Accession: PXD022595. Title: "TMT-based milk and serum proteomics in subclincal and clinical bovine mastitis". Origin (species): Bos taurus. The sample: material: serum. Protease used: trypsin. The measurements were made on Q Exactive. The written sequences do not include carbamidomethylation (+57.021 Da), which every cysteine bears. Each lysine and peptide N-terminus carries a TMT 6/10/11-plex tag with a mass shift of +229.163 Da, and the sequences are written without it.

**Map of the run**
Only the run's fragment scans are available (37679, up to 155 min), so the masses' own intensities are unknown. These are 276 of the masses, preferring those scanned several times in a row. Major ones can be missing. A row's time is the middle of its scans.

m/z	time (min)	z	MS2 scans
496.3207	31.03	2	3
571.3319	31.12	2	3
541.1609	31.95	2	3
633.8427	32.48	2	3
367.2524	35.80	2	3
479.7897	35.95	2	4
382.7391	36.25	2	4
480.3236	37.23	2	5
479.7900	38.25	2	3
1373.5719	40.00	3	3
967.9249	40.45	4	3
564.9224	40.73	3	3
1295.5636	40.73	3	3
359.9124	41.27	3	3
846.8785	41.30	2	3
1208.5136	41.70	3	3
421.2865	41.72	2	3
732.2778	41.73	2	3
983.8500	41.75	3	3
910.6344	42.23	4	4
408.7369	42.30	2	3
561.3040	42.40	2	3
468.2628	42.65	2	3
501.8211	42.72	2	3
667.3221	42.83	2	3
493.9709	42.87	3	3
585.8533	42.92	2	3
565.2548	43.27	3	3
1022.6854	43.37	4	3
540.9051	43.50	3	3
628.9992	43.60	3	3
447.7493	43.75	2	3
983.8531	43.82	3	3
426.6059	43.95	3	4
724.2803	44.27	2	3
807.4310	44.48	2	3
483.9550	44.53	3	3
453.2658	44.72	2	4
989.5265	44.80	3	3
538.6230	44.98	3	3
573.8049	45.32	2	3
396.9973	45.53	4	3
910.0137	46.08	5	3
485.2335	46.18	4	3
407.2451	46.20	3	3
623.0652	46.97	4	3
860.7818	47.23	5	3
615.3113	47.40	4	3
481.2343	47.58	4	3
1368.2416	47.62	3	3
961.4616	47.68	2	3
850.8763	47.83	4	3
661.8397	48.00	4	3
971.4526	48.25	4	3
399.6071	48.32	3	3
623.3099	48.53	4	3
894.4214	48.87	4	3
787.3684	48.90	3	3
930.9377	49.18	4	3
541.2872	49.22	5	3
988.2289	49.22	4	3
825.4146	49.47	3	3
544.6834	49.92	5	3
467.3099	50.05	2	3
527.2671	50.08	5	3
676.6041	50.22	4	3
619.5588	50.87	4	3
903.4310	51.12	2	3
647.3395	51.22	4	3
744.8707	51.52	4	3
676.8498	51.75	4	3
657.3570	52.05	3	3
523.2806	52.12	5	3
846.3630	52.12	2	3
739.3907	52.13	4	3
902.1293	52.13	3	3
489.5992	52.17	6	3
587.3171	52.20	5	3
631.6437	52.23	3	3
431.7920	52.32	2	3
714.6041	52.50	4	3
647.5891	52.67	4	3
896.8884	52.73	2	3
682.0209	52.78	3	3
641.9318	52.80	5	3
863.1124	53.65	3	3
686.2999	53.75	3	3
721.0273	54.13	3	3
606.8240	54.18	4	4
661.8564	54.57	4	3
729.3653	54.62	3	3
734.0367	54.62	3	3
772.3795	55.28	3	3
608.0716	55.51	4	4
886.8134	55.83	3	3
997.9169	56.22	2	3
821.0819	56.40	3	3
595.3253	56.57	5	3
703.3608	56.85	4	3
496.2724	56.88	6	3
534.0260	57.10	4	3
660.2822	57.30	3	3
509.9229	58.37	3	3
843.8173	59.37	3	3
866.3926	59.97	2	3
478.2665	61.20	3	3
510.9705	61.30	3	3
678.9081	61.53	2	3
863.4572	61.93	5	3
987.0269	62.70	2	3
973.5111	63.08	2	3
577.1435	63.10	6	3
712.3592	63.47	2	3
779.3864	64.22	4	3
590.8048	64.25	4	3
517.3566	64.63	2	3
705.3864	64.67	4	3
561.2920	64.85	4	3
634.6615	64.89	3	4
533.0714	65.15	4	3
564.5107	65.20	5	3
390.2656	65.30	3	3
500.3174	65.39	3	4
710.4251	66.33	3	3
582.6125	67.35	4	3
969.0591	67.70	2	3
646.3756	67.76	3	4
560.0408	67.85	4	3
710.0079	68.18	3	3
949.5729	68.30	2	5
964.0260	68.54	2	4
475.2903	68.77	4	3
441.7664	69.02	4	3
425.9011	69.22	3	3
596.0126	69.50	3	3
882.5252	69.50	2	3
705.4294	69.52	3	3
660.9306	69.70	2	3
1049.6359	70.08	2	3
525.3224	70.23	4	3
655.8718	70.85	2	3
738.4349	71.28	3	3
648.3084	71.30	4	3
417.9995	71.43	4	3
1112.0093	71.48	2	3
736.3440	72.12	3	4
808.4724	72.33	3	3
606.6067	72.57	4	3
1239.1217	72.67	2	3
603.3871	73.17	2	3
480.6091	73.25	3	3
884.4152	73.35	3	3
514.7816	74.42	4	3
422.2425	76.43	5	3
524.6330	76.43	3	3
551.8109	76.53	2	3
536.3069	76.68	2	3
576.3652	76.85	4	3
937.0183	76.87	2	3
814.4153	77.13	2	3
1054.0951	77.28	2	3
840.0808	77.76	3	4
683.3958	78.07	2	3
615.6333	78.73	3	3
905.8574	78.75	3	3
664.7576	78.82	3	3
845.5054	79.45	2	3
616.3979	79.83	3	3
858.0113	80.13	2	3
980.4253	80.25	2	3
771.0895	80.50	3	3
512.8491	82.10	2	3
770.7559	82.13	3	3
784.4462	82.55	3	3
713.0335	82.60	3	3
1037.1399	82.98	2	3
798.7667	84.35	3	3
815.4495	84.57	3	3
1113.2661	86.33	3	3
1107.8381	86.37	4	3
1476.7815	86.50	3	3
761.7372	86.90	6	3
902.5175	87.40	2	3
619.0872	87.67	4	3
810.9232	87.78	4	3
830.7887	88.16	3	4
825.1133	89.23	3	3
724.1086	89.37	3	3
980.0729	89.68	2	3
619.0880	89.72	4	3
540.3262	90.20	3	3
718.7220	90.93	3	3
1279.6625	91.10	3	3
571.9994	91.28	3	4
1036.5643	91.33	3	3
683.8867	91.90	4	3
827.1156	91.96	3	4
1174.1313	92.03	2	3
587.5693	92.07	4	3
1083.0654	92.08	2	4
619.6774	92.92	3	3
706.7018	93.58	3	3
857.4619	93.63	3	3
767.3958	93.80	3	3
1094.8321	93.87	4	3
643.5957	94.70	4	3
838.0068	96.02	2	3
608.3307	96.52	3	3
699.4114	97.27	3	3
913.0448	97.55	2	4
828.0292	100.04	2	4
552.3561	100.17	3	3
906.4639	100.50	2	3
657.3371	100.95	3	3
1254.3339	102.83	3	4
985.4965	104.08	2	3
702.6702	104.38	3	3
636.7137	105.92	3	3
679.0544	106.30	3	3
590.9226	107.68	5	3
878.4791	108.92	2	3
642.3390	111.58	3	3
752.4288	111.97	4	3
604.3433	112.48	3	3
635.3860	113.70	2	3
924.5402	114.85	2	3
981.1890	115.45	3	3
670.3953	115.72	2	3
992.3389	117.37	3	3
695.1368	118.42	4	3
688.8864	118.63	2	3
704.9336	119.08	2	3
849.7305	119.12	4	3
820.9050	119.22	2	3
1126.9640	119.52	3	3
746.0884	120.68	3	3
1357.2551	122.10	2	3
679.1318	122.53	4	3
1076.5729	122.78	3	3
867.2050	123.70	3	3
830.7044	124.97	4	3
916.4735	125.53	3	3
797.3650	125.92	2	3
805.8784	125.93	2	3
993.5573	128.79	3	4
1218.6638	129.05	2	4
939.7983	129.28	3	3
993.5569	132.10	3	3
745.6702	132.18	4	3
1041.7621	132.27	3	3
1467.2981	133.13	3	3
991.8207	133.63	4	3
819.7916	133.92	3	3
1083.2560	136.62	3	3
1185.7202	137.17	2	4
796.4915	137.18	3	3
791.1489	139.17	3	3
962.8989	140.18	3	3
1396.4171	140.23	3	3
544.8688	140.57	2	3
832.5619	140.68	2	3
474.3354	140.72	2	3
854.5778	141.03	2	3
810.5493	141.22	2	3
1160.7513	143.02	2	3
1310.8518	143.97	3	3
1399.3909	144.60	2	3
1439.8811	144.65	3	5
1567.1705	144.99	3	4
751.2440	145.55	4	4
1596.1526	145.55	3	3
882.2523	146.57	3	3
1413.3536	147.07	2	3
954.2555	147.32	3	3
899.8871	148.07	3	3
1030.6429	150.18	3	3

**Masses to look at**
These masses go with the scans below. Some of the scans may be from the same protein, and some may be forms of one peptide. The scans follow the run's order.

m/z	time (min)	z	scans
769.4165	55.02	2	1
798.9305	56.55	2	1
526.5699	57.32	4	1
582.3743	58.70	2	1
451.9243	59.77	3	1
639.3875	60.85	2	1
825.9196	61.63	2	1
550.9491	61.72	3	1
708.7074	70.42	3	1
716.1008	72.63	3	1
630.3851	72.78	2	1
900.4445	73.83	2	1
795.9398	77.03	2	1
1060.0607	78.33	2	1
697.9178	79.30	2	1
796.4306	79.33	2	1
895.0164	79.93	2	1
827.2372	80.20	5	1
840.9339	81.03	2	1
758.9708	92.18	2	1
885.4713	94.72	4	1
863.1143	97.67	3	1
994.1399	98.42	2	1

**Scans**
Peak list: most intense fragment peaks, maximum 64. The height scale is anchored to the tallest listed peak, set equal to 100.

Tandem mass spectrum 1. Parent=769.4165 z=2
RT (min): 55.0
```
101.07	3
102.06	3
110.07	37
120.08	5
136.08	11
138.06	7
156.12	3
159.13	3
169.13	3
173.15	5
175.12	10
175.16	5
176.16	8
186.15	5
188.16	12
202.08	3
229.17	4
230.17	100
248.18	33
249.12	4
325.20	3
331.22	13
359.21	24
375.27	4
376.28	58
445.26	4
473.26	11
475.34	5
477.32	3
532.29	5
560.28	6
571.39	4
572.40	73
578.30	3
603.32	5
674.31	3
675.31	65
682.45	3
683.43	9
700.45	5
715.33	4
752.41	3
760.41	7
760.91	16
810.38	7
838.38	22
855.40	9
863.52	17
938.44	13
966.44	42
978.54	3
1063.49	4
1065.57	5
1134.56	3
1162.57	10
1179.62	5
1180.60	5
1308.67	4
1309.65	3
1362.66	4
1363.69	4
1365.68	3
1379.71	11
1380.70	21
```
Proposed peptides:
- ENSDYQPVK (very high)
From: Complement C5 (C5, F1MY85)
Peaks accounted for:
101.07  immonium Q
102.06  immonium E
136.08  immonium Y
202.08  int NS
230.17  intact tag
331.22  a1+
359.21  b1+
376.28  y1+
445.26  a2+
473.26  b2+
475.34  y2+
532.29  a3+
560.28  b3+
572.40  y3+
675.31  b4+
682.45  y4-H2O+
683.43  y4-NH3+
700.45  y4+
760.41  p-H2O++
760.91  p-NH3++
810.38  a5+
838.38  b5+
863.52  y5+
938.44  a6+
966.44  b6+
978.54  y6+
1063.49  b7+
1065.57  y7+
1134.56  a8+
1162.57  b8+
1179.62  y8+

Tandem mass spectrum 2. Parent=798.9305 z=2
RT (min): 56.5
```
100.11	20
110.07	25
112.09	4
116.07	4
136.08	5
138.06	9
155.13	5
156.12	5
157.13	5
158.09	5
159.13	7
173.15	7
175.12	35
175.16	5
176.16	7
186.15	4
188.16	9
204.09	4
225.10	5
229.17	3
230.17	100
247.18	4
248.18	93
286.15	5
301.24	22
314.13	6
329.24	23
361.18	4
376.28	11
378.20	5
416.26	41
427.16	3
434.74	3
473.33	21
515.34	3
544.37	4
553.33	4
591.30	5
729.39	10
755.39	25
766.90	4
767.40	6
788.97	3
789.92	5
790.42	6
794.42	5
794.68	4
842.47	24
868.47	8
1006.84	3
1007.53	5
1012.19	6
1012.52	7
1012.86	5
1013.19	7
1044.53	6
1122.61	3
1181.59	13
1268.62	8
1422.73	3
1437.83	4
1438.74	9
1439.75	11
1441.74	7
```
Proposed peptides:
- VSHSDLPTDIQR (very high)
From: Ig-like domain-containing protein (A0AAA9U1D2)
Peaks accounted for:
110.07  immonium H
112.09  immonium R-NH3
158.09  y1-NH3+
175.12  y1+
230.17  intact tag
286.15  y2-NH3+
301.24  a1+
314.13  int PTD
329.24  b1+
416.26  b2+
427.16  int SHSD
434.74  b6++
553.33  b3+
591.30  b9++
729.39  y6+
755.39  b5+
789.92  p-H2O++
790.42  p-NH3++
842.47  y7+
868.47  b6+
1044.53  y9+
1181.59  b9+
1268.62  y11+
1422.73  b11+

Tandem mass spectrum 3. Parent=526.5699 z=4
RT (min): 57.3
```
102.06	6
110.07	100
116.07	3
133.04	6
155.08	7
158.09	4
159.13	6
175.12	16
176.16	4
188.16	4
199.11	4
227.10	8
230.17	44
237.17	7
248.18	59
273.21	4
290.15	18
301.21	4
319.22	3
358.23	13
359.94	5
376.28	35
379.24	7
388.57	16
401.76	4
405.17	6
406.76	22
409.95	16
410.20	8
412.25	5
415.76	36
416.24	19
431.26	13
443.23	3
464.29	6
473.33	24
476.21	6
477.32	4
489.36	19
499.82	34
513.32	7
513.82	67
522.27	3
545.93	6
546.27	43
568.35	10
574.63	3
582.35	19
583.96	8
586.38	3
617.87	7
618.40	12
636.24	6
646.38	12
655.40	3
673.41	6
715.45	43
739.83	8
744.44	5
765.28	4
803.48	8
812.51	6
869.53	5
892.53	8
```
Proposed peptides:
- AN(deam)GKPVHAGPPEIK (very high)
From: Ig-like domain-containing protein (A0AAA9U1D2)
Peaks accounted for:
102.06  immonium E
110.07  immonium H
155.08  int GP
199.11  int PE-CO
227.10  int PE
230.17  intact tag
273.21  a1+
301.21  b1+
358.23  y4++
376.28  y1+
388.57  b7+++
406.76  y5++
412.25  b8+++
415.76  b4++
416.24  b2+
431.26  b9+++
464.29  b5++
489.36  y2+
513.82  b6++
582.35  b7++
617.87  b8++
618.40  y3+
646.38  b9++
715.45  y4+
812.51  y5+
869.53  y6+

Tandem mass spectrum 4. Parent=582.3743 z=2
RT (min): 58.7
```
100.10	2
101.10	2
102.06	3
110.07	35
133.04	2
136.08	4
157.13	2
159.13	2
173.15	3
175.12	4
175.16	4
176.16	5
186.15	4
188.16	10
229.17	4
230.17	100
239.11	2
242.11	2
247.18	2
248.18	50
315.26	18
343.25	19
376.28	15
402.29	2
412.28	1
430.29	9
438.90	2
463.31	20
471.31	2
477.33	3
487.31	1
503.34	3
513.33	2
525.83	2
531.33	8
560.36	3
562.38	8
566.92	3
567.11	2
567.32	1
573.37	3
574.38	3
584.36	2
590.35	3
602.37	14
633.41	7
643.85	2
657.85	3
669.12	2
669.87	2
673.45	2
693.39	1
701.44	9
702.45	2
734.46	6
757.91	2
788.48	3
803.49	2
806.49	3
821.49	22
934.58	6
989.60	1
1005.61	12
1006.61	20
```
Proposed peptides:
- ISTAVSK (very high)
From: Complement C5 (C5, F1MY85)
Peaks accounted for:
230.17  intact tag
315.26  a1+
343.25  b1+
376.28  y1+
402.29  a2+
412.28  b2-H2O+
430.29  b2+
463.31  y2+
503.34  a3+
513.33  b3-H2O+
531.33  b3+
562.38  y3+
573.37  p-H2O++
574.38  a4+
584.36  b4-H2O+
602.37  b4+
633.41  y4+
673.45  a5+
701.44  b5+
734.46  y5+
788.48  b6+
803.49  y6-H2O+
821.49  y6+

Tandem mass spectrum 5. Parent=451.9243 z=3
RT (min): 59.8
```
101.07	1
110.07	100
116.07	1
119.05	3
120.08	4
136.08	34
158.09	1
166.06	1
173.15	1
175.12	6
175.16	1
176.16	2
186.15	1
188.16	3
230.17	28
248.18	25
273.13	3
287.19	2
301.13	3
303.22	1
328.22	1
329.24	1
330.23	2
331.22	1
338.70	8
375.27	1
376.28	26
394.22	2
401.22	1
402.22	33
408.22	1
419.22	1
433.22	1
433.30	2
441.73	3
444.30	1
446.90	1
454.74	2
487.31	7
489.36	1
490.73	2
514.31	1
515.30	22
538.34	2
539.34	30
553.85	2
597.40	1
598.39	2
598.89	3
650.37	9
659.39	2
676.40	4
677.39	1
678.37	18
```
Proposed peptides:
- GDLYHYK (very high)
From: Complement C5 (C5, F1MY85)
Peaks accounted for:
110.07  immonium H
136.08  immonium Y
230.17  intact tag
273.13  int YH-CO
287.19  b1+
301.13  int YH
338.70  y3++
376.28  y1+
402.22  b2+
408.22  b5++
487.31  a3+
515.30  b3+
539.34  y2+
650.37  a4+
676.40  y3+
678.37  b4+

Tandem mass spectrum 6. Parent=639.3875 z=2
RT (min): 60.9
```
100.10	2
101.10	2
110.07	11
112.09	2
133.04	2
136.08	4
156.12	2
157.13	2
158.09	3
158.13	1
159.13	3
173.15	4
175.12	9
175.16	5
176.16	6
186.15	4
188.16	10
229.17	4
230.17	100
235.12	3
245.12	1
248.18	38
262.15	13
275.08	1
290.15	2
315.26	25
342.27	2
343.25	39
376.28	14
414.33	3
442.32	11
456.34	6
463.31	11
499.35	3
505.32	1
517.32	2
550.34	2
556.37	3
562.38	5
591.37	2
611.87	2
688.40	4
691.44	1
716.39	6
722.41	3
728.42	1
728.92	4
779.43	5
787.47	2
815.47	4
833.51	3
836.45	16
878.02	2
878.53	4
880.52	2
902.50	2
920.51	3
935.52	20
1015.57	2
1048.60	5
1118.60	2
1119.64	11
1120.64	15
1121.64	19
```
Proposed peptides:
- IVGGCVSK (high)
Peaks accounted for:
133.04  immonium C(cam)
230.17  intact tag
275.08  int GGC
315.26  a1+
343.25  b1+
376.28  y1+
414.33  a2+
442.32  b2+
463.31  y2+
499.35  b3+
556.37  b4+
562.38  y3+
688.40  a5+
716.39  b5+
722.41  y4+
779.43  y5+
787.47  a6+
815.47  b6+
836.45  y6+
902.50  b7+
935.52  y7+

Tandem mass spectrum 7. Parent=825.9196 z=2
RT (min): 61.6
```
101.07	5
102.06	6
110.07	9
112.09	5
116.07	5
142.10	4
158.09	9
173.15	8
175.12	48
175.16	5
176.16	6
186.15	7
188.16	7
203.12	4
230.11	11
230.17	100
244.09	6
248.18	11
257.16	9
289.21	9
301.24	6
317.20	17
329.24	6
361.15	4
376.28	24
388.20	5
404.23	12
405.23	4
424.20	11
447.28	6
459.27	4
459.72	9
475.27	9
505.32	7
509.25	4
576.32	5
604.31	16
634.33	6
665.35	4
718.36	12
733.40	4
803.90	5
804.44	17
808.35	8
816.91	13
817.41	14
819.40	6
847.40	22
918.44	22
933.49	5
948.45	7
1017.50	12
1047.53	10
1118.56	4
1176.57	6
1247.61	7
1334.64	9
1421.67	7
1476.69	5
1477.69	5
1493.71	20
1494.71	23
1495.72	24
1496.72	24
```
Proposed peptides:
- SSAENEAVTQMVR (very high)
From: Conglutinin (CGN1, P23805)
Peaks accounted for:
101.07  immonium Q
102.06  immonium E
112.09  immonium R-NH3
158.09  y1-NH3+
175.12  y1+
230.11  int TQ
230.17  intact tag
244.09  int EN
257.16  y2-NH3+
289.21  a1+
317.20  b1+
361.15  int TQM
388.20  y3-NH3+
404.23  b2+
405.23  y3+
447.28  a3+
475.27  b3+
576.32  a4+
604.31  b4+
634.33  y5+
718.36  b5+
733.40  y6+
804.44  y7+
816.91  p-H2O++
817.41  p-NH3++
819.40  a6+
847.40  b6+
918.44  b7+
933.49  y8+
1017.50  b8+
1047.53  y9+
1118.56  b9+
1176.57  y10+
1247.61  y11+
1334.64  y12+

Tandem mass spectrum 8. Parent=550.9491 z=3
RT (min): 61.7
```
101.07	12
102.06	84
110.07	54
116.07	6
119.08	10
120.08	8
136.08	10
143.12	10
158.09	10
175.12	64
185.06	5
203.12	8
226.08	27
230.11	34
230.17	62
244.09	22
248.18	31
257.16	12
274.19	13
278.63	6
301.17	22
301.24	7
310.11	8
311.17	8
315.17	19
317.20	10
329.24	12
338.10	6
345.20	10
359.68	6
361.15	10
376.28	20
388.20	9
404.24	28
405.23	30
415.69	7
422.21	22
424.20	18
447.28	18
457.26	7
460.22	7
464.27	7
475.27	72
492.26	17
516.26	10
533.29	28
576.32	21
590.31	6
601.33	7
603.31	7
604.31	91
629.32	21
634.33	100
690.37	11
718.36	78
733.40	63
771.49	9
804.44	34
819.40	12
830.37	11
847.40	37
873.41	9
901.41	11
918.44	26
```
Same neutral mass as scan 7, at another charge and at about the same time. The peaks in common include that scan's b5+, b6+, b7+, y1+, y3+, y5+, y6+ and y7+.
Proposed peptides:
- SSAENEAVTQMVR (very high)
From: Conglutinin (CGN1, P23805)
Peaks accounted for:
101.07  immonium Q
102.06  immonium E
158.09  y1-NH3+
175.12  y1+
226.08  int EN-H2O
230.11  int TQ
230.17  intact tag
244.09  int EN
257.16  y2-NH3+
274.19  y2+
317.20  b1+
361.15  int TQM
388.20  y3-NH3+
404.24  b2+
405.23  y3+
447.28  a3+
457.26  b3-H2O+
460.22  int VTQM
475.27  b3+
516.26  y4-NH3+
533.29  y4+
576.32  a4+
604.31  b4+
634.33  y5+
690.37  a5+
718.36  b5+
733.40  y6+
804.44  y7+
819.40  a6+
830.37  b6-NH3+
847.40  b6+
901.41  b7-NH3+
918.44  b7+

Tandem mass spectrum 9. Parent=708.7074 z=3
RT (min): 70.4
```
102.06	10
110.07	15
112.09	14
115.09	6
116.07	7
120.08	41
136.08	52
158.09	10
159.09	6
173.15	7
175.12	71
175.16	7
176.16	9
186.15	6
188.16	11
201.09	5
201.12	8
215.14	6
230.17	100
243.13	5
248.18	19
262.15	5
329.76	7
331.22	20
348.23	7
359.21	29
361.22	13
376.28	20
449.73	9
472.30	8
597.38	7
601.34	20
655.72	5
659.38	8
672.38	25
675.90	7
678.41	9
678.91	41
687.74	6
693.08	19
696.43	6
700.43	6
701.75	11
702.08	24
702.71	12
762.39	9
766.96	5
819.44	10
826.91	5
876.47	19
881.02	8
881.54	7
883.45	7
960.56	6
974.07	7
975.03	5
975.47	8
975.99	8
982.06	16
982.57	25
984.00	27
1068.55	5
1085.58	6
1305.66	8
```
Proposed peptides:
- EIEAFGYSSSEYKR (very high)
From: Complement C5 (C5, F1MY85)
Peaks accounted for:
102.06  immonium E
112.09  immonium R-NH3
120.08  immonium F
136.08  immonium Y
158.09  y1-NH3+
175.12  y1+
201.09  int EA
215.14  int IE-CO
230.17  intact tag
243.13  int IE
331.22  a1+
348.23  y3++
359.21  b1+
472.30  b2+
601.34  b3+
672.38  b4+
678.41  y3-NH3+
702.71  p-H2O+++
762.39  y11++
819.44  b5+
826.91  y12++
876.47  b6+
883.45  y13++
1068.55  y7-NH3+
1085.58  y7+
1305.66  y9+

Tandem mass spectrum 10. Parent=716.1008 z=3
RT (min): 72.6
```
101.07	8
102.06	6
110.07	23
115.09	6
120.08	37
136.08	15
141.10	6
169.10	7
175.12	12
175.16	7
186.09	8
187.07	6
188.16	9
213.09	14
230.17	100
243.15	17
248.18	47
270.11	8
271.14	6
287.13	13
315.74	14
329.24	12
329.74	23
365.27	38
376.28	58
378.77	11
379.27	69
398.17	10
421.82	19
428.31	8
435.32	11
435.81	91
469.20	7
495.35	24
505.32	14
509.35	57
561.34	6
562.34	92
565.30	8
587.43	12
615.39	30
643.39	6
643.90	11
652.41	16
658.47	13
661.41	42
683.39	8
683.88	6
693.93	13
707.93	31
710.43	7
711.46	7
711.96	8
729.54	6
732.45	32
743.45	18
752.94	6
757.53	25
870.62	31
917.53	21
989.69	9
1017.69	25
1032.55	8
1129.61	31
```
Proposed peptides:
- KAVLFPDGQAVGEK (very high)
From: Conglutinin (CGN1, P23805) (or a close relative)
Peaks accounted for:
101.07  immonium Q
102.06  immonium E
120.08  immonium F
186.09  int GQ
187.07  int GE
213.09  int PD
230.17  intact tag
270.11  int PDG
329.74  b2++
376.28  y1+
379.27  b3++
398.17  int PDGQ
435.81  b4++
469.20  int PDGQA
505.32  y2+
509.35  b5++
562.34  y3+
565.30  y9++
587.43  b1+
615.39  b7++
643.39  y4-H2O+
643.90  b8++
658.47  b2+
661.41  y4+
707.93  b9++
710.43  p-NH3+++
729.54  a3+
732.45  y5+
743.45  b10++
757.53  b3+
870.62  b4+
917.53  y7+
989.69  a5+
1017.69  b5+
1032.55  y8+
1129.61  y9+

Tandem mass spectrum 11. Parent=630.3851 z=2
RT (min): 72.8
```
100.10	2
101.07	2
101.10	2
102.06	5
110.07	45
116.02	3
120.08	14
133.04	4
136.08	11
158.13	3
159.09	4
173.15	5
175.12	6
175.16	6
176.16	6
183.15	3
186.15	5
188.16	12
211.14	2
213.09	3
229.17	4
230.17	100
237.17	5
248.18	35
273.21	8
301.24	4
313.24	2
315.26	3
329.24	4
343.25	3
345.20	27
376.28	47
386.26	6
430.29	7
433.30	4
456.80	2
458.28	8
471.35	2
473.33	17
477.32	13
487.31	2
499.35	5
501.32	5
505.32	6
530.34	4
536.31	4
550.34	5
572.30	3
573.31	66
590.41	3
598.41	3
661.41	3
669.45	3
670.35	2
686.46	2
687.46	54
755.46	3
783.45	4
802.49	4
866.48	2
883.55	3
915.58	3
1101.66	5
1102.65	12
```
Proposed peptides:
- DLDPLTK (very high)
From: Serpin A3-8 (SERPINA3-8, A6QPQ2)
Peaks accounted for:
230.17  intact tag
345.20  b1+
376.28  y1+
430.29  a2+
458.28  b2+
477.32  y2+
573.31  b3+
590.41  y3+
669.45  y4-H2O+
670.35  b4+
687.46  y4+
783.45  b5+
802.49  y5+
866.48  b6-H2O+
915.58  y6+

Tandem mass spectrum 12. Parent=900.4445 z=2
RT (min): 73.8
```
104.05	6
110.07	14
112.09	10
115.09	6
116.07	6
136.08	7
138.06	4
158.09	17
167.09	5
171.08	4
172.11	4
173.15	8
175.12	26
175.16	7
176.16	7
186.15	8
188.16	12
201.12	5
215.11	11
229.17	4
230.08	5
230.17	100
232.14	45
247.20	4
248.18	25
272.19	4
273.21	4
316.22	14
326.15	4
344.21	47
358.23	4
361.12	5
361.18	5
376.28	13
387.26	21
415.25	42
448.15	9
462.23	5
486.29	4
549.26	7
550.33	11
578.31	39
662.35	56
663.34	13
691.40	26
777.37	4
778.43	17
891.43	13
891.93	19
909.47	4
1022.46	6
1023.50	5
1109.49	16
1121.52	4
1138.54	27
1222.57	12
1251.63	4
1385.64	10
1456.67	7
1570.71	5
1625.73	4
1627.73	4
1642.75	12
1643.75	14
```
Proposed peptides:
- NAYLSMNDISTEGR (very high)
From: Conglutinin (CGN1, P23805)
Peaks accounted for:
104.05  immonium M
112.09  immonium R-NH3
136.08  immonium Y
158.09  y1-NH3+
175.12  y1+
201.12  int LS
215.11  y2-NH3+
230.08  int ND
230.17  intact tag
232.14  y2+
316.22  a1+
344.21  b1+
361.12  int MND
361.18  y3+
387.26  a2+
415.25  b2+
448.15  int SMND
462.23  y4+
549.26  y5+
578.31  b3+
662.35  y6+
691.40  b4+
777.37  y7+
778.43  b5+
891.93  p-NH3++
909.47  b6+
1022.46  y9+
1109.49  y10+
1121.52  b8-NH3+
1138.54  b8+
1222.57  y11+
1251.63  b9+
1385.64  y12+
1456.67  y13+

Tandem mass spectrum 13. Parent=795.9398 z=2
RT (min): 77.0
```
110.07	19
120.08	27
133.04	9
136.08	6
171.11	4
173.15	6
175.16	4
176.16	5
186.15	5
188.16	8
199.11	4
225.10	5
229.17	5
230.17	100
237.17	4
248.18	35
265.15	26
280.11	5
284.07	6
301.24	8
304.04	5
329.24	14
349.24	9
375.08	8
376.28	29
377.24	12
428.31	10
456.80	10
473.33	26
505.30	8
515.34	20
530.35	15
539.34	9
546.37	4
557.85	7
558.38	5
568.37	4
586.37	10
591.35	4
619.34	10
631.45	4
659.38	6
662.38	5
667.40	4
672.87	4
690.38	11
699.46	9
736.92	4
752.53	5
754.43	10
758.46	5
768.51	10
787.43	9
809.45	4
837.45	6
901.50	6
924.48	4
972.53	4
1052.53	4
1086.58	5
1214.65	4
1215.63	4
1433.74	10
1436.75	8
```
Proposed peptides:
- FQNAFSQYK (very high)
From: Conglutinin (CGN1, P23805)
Peaks accounted for:
120.08  immonium F
136.08  immonium Y
230.17  intact tag
349.24  a1+
376.28  y1+
377.24  b1+
505.30  b2+
539.34  y2+
591.35  a3+
619.34  b3+
662.38  a4+
667.40  y3+
690.38  b4+
754.43  y4+
787.43  p-NH3++
809.45  a5+
837.45  b5+
901.50  y5+
924.48  b6+
972.53  y6+
1052.53  b7+
1086.58  y7+
1214.65  y8+

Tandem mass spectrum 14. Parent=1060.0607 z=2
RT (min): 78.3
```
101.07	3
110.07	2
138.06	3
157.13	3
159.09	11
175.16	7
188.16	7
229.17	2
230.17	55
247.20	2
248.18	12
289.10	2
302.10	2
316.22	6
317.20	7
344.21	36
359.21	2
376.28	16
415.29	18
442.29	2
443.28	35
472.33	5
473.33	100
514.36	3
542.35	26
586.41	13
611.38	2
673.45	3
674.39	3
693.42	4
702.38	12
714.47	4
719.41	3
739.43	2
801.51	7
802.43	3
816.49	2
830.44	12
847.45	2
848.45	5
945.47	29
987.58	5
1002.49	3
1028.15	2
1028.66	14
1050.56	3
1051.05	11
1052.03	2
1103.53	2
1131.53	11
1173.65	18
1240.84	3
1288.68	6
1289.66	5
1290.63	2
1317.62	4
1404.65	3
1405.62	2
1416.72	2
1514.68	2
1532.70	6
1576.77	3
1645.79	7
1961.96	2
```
Proposed peptides:
- NVVCQN(deam)GEWSQLPK via the M+1 peak (high)
From: LOC790886 protein (LOC790886, A6QPD4)
Peaks accounted for:
101.07  immonium Q
159.09  immonium W
230.17  intact tag
289.10  int CQ
302.10  int N(deam)GE
316.22  a1+
344.21  b1+
376.28  y1+
415.29  a2+
443.28  b2+
473.33  y2+
514.36  a3+
542.35  b3+
586.41  y3+
674.39  a4+
702.38  b4+
714.47  y4+
801.51  y5+
830.44  b5+
945.47  b6+
987.58  y6+
1002.49  b7+
1050.56  p-H2O++
1051.05  p-NH3++
1103.53  a8+
1131.53  b8+
1173.65  y8+
1288.68  y9+
1317.62  b9+
1404.65  b10+
1416.72  y10+
1514.68  b11-H2O+
1532.70  b11+
1576.77  y11+
1645.79  b12+

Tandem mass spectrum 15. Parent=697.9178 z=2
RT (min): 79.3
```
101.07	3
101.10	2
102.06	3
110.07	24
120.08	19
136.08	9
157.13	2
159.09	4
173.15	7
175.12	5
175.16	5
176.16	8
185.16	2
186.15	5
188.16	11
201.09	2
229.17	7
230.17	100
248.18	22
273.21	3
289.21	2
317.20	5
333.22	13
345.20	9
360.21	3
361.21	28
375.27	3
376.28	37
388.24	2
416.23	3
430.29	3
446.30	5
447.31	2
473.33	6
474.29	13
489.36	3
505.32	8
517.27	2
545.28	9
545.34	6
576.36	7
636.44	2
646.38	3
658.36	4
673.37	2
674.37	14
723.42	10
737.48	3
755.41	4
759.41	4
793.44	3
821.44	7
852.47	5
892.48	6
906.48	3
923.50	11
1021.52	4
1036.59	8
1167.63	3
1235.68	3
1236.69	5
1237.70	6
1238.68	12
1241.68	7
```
Proposed peptides:
- DAEITFIK (very high)
From: Complement C5 (C5, F1MY85)
Peaks accounted for:
102.06  immonium E
120.08  immonium F
230.17  intact tag
317.20  a1+
345.20  b1+
376.28  y1+
388.24  a2+
416.23  b2+
489.36  y2+
545.28  b3+
658.36  b4+
737.48  y4+
759.41  b5+
906.48  b6+
Probable second peptide in the scan: MIAEFAEK [z=2] - b2+ 474.29, y2+ 505.32, y3+ 576.36, b4+ 674.37, y4+ 723.42, b5+ 821.44, y5+ 852.47, b6+ 892.48, y6+ 923.50, b7+ 1021.52, y7+ 1036.59

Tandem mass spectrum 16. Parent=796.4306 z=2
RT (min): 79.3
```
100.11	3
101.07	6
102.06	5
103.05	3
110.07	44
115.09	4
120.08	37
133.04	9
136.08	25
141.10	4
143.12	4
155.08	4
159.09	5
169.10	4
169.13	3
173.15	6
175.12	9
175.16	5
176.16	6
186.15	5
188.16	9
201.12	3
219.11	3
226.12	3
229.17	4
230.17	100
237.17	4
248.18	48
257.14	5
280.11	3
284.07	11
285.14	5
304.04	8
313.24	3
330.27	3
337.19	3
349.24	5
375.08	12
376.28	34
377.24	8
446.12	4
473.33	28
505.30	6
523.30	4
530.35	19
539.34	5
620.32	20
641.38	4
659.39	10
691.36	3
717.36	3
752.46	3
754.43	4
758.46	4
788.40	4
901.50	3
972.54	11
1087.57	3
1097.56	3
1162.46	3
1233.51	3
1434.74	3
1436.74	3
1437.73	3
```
Against scan 13, this peptide measures about 0.98 Da heavier. Shared peaks include scan 13's b1+, b2+, y1+, y2+, y4+, y5+ and y6+. Moved by the same mass: scan 13's b3+ to 620.32, b4+ to 691.36, y7+ to 1087.57.
Proposed peptides:
- FQN(deam)AFSQYK (very high)
From: Conglutinin (CGN1, P23805)
Peaks accounted for:
101.07  immonium Q
120.08  immonium F
136.08  immonium Y
230.17  intact tag
349.24  a1+
376.28  y1+
377.24  b1+
505.30  b2+
539.34  y2+
620.32  b3+
691.36  b4+
754.43  y4+
901.50  y5+
972.54  y6+
1087.57  y7+

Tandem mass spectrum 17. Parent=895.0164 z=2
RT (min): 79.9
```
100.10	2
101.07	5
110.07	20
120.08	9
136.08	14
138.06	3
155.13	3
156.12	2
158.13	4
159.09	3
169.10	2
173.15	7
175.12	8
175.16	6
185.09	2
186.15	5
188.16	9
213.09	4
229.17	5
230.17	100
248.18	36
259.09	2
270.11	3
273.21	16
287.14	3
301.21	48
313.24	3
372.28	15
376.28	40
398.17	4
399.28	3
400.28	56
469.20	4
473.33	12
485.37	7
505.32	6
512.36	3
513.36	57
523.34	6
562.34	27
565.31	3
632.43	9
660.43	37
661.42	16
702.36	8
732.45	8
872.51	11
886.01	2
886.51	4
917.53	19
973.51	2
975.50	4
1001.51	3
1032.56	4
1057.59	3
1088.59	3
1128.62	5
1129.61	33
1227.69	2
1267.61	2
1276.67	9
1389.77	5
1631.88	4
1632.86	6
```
Relative to scan 10, this peptide measures about 357.26 Da lighter. Recurring here: scan 10's y1+, y2+, y3+, y5+, y7+, y8+, y9+ and y9++. Moved by the same mass: that scan's b2+ to 301.21 (b1+ here), b3+ to 400.28 (b2+ here), b4+ to 513.36 (b3+ here), b5+ to 660.43 (b4+ here).
Proposed peptides:
- AVLFPDGQAVGEK (very high)
From: Conglutinin (CGN1, P23805) (or a close relative)
Peaks accounted for:
101.07  immonium Q
120.08  immonium F
185.09  int PD-CO
213.09  int PD
230.17  intact tag
270.11  int PDG
273.21  a1+
301.21  b1+
372.28  a2+
376.28  y1+
398.17  int PDGQ
400.28  b2+
469.20  int PDGQA
485.37  a3+
505.32  y2+
513.36  b3+
562.34  y3+
565.31  y9++
632.43  a4+
660.43  b4+
732.45  y5+
872.51  b6+
886.01  p-H2O++
886.51  p-NH3++
917.53  y7+
1032.56  y8+
1057.59  b8+
1128.62  b9+
1129.61  y9+
1227.69  b10+
1276.67  y10+
1389.77  y11+

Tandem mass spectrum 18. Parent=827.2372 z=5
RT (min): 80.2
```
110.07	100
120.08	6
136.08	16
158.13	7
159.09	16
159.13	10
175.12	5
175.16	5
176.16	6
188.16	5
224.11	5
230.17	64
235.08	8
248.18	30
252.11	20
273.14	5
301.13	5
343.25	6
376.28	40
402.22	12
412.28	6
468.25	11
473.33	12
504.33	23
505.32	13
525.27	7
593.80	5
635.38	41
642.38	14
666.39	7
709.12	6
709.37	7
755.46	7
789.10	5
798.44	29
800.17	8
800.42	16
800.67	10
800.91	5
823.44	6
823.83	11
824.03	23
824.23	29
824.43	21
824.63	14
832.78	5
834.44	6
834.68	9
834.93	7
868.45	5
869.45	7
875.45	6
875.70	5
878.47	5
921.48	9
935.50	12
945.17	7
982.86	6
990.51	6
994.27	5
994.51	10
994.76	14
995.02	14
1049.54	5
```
Proposed peptides:
- SERSSSGLLEWESKSDALETLGFLNHYQMK via the M+2 peak (low)
From: Heterogeneous nuclear ribonucleoprotein L (HNRNPL, A0AAA9T365), if the peptide is right
Peaks accounted for:
110.07  immonium H
120.08  immonium F
136.08  immonium Y
159.09  immonium W
230.17  intact tag
376.28  y1+
468.25  y5++
525.27  y6++
635.38  y3+
798.44  y4+
823.44  p-NH3^5
935.50  y5+
1049.54  y6+

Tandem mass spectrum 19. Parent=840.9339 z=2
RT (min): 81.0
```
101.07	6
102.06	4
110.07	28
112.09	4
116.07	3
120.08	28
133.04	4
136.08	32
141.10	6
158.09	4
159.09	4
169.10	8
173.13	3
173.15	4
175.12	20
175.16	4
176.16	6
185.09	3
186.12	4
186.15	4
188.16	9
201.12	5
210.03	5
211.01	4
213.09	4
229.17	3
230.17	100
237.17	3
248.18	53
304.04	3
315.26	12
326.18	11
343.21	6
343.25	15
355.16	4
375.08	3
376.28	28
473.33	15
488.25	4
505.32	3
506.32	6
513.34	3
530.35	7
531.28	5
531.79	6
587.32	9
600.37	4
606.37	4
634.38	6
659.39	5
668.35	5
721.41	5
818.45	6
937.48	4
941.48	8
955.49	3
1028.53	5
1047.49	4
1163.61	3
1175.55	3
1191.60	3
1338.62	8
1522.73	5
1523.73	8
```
Proposed peptides:
- LYQSYSGYFPAR (very high)
From: LOC790886 protein (LOC790886, A6QPD4)
Peaks accounted for:
101.07  immonium Q
112.09  immonium R-NH3
120.08  immonium F
136.08  immonium Y
158.09  y1-NH3+
175.12  y1+
230.17  intact tag
315.26  a1+
326.18  y3-NH3+
343.21  y3+
343.25  b1+
506.32  b2+
634.38  b3+
721.41  b4+
1028.53  b7+
1047.49  y9+
1175.55  y10+
1191.60  b8+
1338.62  y11+

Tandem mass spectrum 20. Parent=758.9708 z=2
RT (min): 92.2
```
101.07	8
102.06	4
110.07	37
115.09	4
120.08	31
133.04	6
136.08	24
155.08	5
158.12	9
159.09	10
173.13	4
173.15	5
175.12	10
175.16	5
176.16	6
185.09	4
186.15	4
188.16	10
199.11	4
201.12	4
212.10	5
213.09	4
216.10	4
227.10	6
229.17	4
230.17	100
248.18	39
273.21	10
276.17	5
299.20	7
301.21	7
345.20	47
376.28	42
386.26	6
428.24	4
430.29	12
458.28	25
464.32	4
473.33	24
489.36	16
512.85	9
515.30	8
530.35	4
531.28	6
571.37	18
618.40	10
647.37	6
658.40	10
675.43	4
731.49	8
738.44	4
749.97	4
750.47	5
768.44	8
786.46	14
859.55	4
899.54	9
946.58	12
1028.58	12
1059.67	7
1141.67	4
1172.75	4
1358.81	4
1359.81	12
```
Proposed peptides:
- DILSQLEIK (very high)
From: Serpin A3-8 (SERPINA3-8, A6QPQ2)
Peaks accounted for:
101.07  immonium Q
102.06  immonium E
230.17  intact tag
345.20  b1+
376.28  y1+
430.29  a2+
458.28  b2+
489.36  y2+
571.37  b3+
618.40  y3+
658.40  b4+
731.49  y4+
749.97  p-H2O++
750.47  p-NH3++
786.46  b5+
859.55  y5+
899.54  b6+
946.58  y6+
1028.58  b7+
1059.67  y7+
1141.67  b8+
1172.75  y8+

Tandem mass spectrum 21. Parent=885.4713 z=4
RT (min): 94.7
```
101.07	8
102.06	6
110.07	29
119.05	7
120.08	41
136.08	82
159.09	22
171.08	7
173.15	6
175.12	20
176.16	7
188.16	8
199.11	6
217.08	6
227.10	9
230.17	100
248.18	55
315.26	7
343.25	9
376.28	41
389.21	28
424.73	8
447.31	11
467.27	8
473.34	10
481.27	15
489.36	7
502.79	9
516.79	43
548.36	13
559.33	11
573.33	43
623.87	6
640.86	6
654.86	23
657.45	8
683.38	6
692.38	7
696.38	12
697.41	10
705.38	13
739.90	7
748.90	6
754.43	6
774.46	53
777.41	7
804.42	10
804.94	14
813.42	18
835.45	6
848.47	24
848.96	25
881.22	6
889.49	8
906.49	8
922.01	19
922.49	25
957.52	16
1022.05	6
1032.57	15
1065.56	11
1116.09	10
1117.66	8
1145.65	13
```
Proposed peptides:
- FREDALALYTSEAFSTNFKDPETAK (very high)
From: Serpin A3-8 (SERPINA3-8, A6QPQ2)
Peaks accounted for:
102.06  immonium E
120.08  immonium F
136.08  immonium Y
199.11  int PE-CO
217.08  int SE
227.10  int PE
230.17  intact tag
376.28  y1+
389.21  b4++
424.73  b5++
447.31  y2+
481.27  b6++
516.79  b7++
548.36  y3+
573.33  b8++
623.87  y7++
654.86  b9++
696.38  b10-H2O++
697.41  y8++
705.38  b10++
739.90  b11-H2O++
748.90  b11++
754.43  y9++
774.46  y5+
777.41  b4+
804.42  b12-H2O++
813.42  b12++
848.47  y11++
881.22  p-NH3++++
889.49  y6+
922.01  y12++
957.52  y13++
1022.05  y14++
1032.57  b7+
1065.56  y15++
1116.09  y16++
1117.66  a8+
1145.65  b8+

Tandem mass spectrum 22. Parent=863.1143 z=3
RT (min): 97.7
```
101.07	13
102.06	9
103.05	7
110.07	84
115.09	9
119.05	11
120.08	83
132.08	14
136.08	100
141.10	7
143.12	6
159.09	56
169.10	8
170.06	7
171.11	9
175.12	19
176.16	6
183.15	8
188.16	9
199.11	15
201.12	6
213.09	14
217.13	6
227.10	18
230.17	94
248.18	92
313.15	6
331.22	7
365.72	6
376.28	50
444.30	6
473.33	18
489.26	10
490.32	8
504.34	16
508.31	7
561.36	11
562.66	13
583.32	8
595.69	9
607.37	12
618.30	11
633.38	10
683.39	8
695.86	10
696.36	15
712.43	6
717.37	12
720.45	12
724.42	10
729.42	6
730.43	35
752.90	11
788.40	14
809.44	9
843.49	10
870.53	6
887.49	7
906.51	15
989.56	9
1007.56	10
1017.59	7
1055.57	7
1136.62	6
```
Proposed peptides:
- TLYLADTFPTNFEDPEGAK (very high)
From: Plasma serine protease inhibitor (SERPINA5, Q9N2I2)
Peaks accounted for:
102.06  immonium E
120.08  immonium F
136.08  immonium Y
230.17  intact tag
313.15  int PTN
331.22  b1+
365.72  y5++
376.28  y1+
444.30  b2+
504.34  y3+
607.37  b3+
633.38  y4+
712.43  y5-H2O+
717.37  y11++
720.45  b4+
730.43  y5+
906.51  b6+
989.56  b7-H2O+
1007.56  b7+
1136.62  b8-H2O+

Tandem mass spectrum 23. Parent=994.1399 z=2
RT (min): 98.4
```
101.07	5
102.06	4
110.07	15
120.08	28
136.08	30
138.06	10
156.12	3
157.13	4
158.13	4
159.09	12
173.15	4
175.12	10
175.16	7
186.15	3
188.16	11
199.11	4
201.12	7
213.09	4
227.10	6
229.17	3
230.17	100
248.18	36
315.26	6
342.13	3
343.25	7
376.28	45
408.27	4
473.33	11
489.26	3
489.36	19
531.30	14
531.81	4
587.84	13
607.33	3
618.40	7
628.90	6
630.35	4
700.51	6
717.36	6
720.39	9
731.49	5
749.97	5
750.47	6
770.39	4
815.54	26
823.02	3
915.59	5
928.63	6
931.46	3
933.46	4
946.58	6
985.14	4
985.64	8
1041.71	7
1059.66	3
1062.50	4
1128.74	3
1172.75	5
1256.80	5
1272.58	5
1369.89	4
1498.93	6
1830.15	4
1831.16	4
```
Compared with scan 20, this peptide measures about 470.34 Da heavier. Recurring here: that scan's y1+, y2+, y3+, y4+, y6+, y7+ and y8+. Moved by the same mass: scan 20's b1+ to 815.54 (b3+ here), b2+ to 928.63 (b4+ here), b3+ to 1041.71 (b5+ here), b4+ to 1128.74 (b6+ here), b5+ to 1256.80 (b7+ here).
Proposed peptides:
- LKDILSQLEIK (very high)
From: Serpin A3-8 (SERPINA3-8, A6QPQ2)
Peaks accounted for:
101.07  immonium Q
102.06  immonium E
230.17  intact tag
315.26  a1+
343.25  b1+
376.28  y1+
489.36  y2+
618.40  y3+
700.51  b2+
731.49  y4+
749.97  b9++
750.47  b9++ M+1
815.54  b3+
823.02  y10++
928.63  b4+
946.58  y6+
985.14  p-H2O++
985.64  p-H2O++ M+1
1041.71  b5+
1059.66  y7+
1128.74  b6+
1172.75  y8+
1256.80  b7+
1369.89  b8+
1498.93  b9+

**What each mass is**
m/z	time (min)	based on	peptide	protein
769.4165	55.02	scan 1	ENSDYQPVK	Complement C5 (F1MY85)
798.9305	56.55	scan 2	VSHSDLPTDIQR	Ig-like domain-containing protein (A0AAA9U1D2)
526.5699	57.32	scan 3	AN(deam)GKPVHAGPPEIK	Ig-like domain-containing protein (A0AAA9U1D2)
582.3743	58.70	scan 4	ISTAVSK	Complement C5 (F1MY85)
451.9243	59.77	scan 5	GDLYHYK	Complement C5 (F1MY85)
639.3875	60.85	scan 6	IVGGCVSK	-
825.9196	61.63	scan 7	SSAENEAVTQMVR	CGN1
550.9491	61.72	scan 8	SSAENEAVTQMVR	CGN1
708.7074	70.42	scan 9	EIEAFGYSSSEYKR	Complement C5 (F1MY85)
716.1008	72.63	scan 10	KAVLFPDGQAVGEK	CGN1 (or a close relative)
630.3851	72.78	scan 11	DLDPLTK	SERPINA3-8
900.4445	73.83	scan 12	NAYLSMNDISTEGR	CGN1
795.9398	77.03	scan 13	FQNAFSQYK	CGN1
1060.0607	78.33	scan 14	NVVCQN(deam)GEWSQLPK via the M+1 peak	LOC790886 protein (A6QPD4)
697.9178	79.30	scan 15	DAEITFIK	Complement C5 (F1MY85)
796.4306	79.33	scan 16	FQN(deam)AFSQYK	CGN1
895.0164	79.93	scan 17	AVLFPDGQAVGEK	CGN1 (or a close relative)
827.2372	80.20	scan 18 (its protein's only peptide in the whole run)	SERSSSGLLEWESKSDALETLGFLNHYQMK via the M+2 peak (uncertain)	HNRNPL, if the peptide is right (rests on one peptide)
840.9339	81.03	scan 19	LYQSYSGYFPAR	LOC790886 protein (A6QPD4)
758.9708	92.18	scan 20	DILSQLEIK	SERPINA3-8
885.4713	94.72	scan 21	FREDALALYTSEAFSTNFKDPETAK	SERPINA3-8
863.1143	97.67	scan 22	TLYLADTFPTNFEDPEGAK	SERPINA5
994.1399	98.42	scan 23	LKDILSQLEIK	SERPINA3-8

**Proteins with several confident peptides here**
- Scans 1, 4, 5, 9 and 15: 5 peptides of Complement C5 (C5, F1MY85). These scans cover residues 1120-1128, 1164-1170, 1321-1327, 1386-1399 and 1593-1600 of its 1677 residues.
- Scans 2 and 3: 2 peptides of Ig-like domain-containing protein (A0AAA9U1D2). These scans cover residues 269-282 and 312-323 of its 770 residues.
- Scans 7, 8, 10, 12, 13, 16 and 17: 5 peptides of Conglutinin (CGN1, P23805). These scans cover residues 235-257, 287-299 and 304-317 of its 371 residues. 2 of the peptides could also come from a close relative.
- Scans 11, 20, 21 and 23: 4 peptides of Serpin A3-8 (SERPINA3-8, A6QPQ2). These scans cover residues 150-174, 195-201 and 321-331 of its 418 residues.
- Scans 14 and 19: 2 peptides of LOC790886 protein (LOC790886, A6QPD4). These scans cover residues 33-44 and 315-328 of its 395 residues.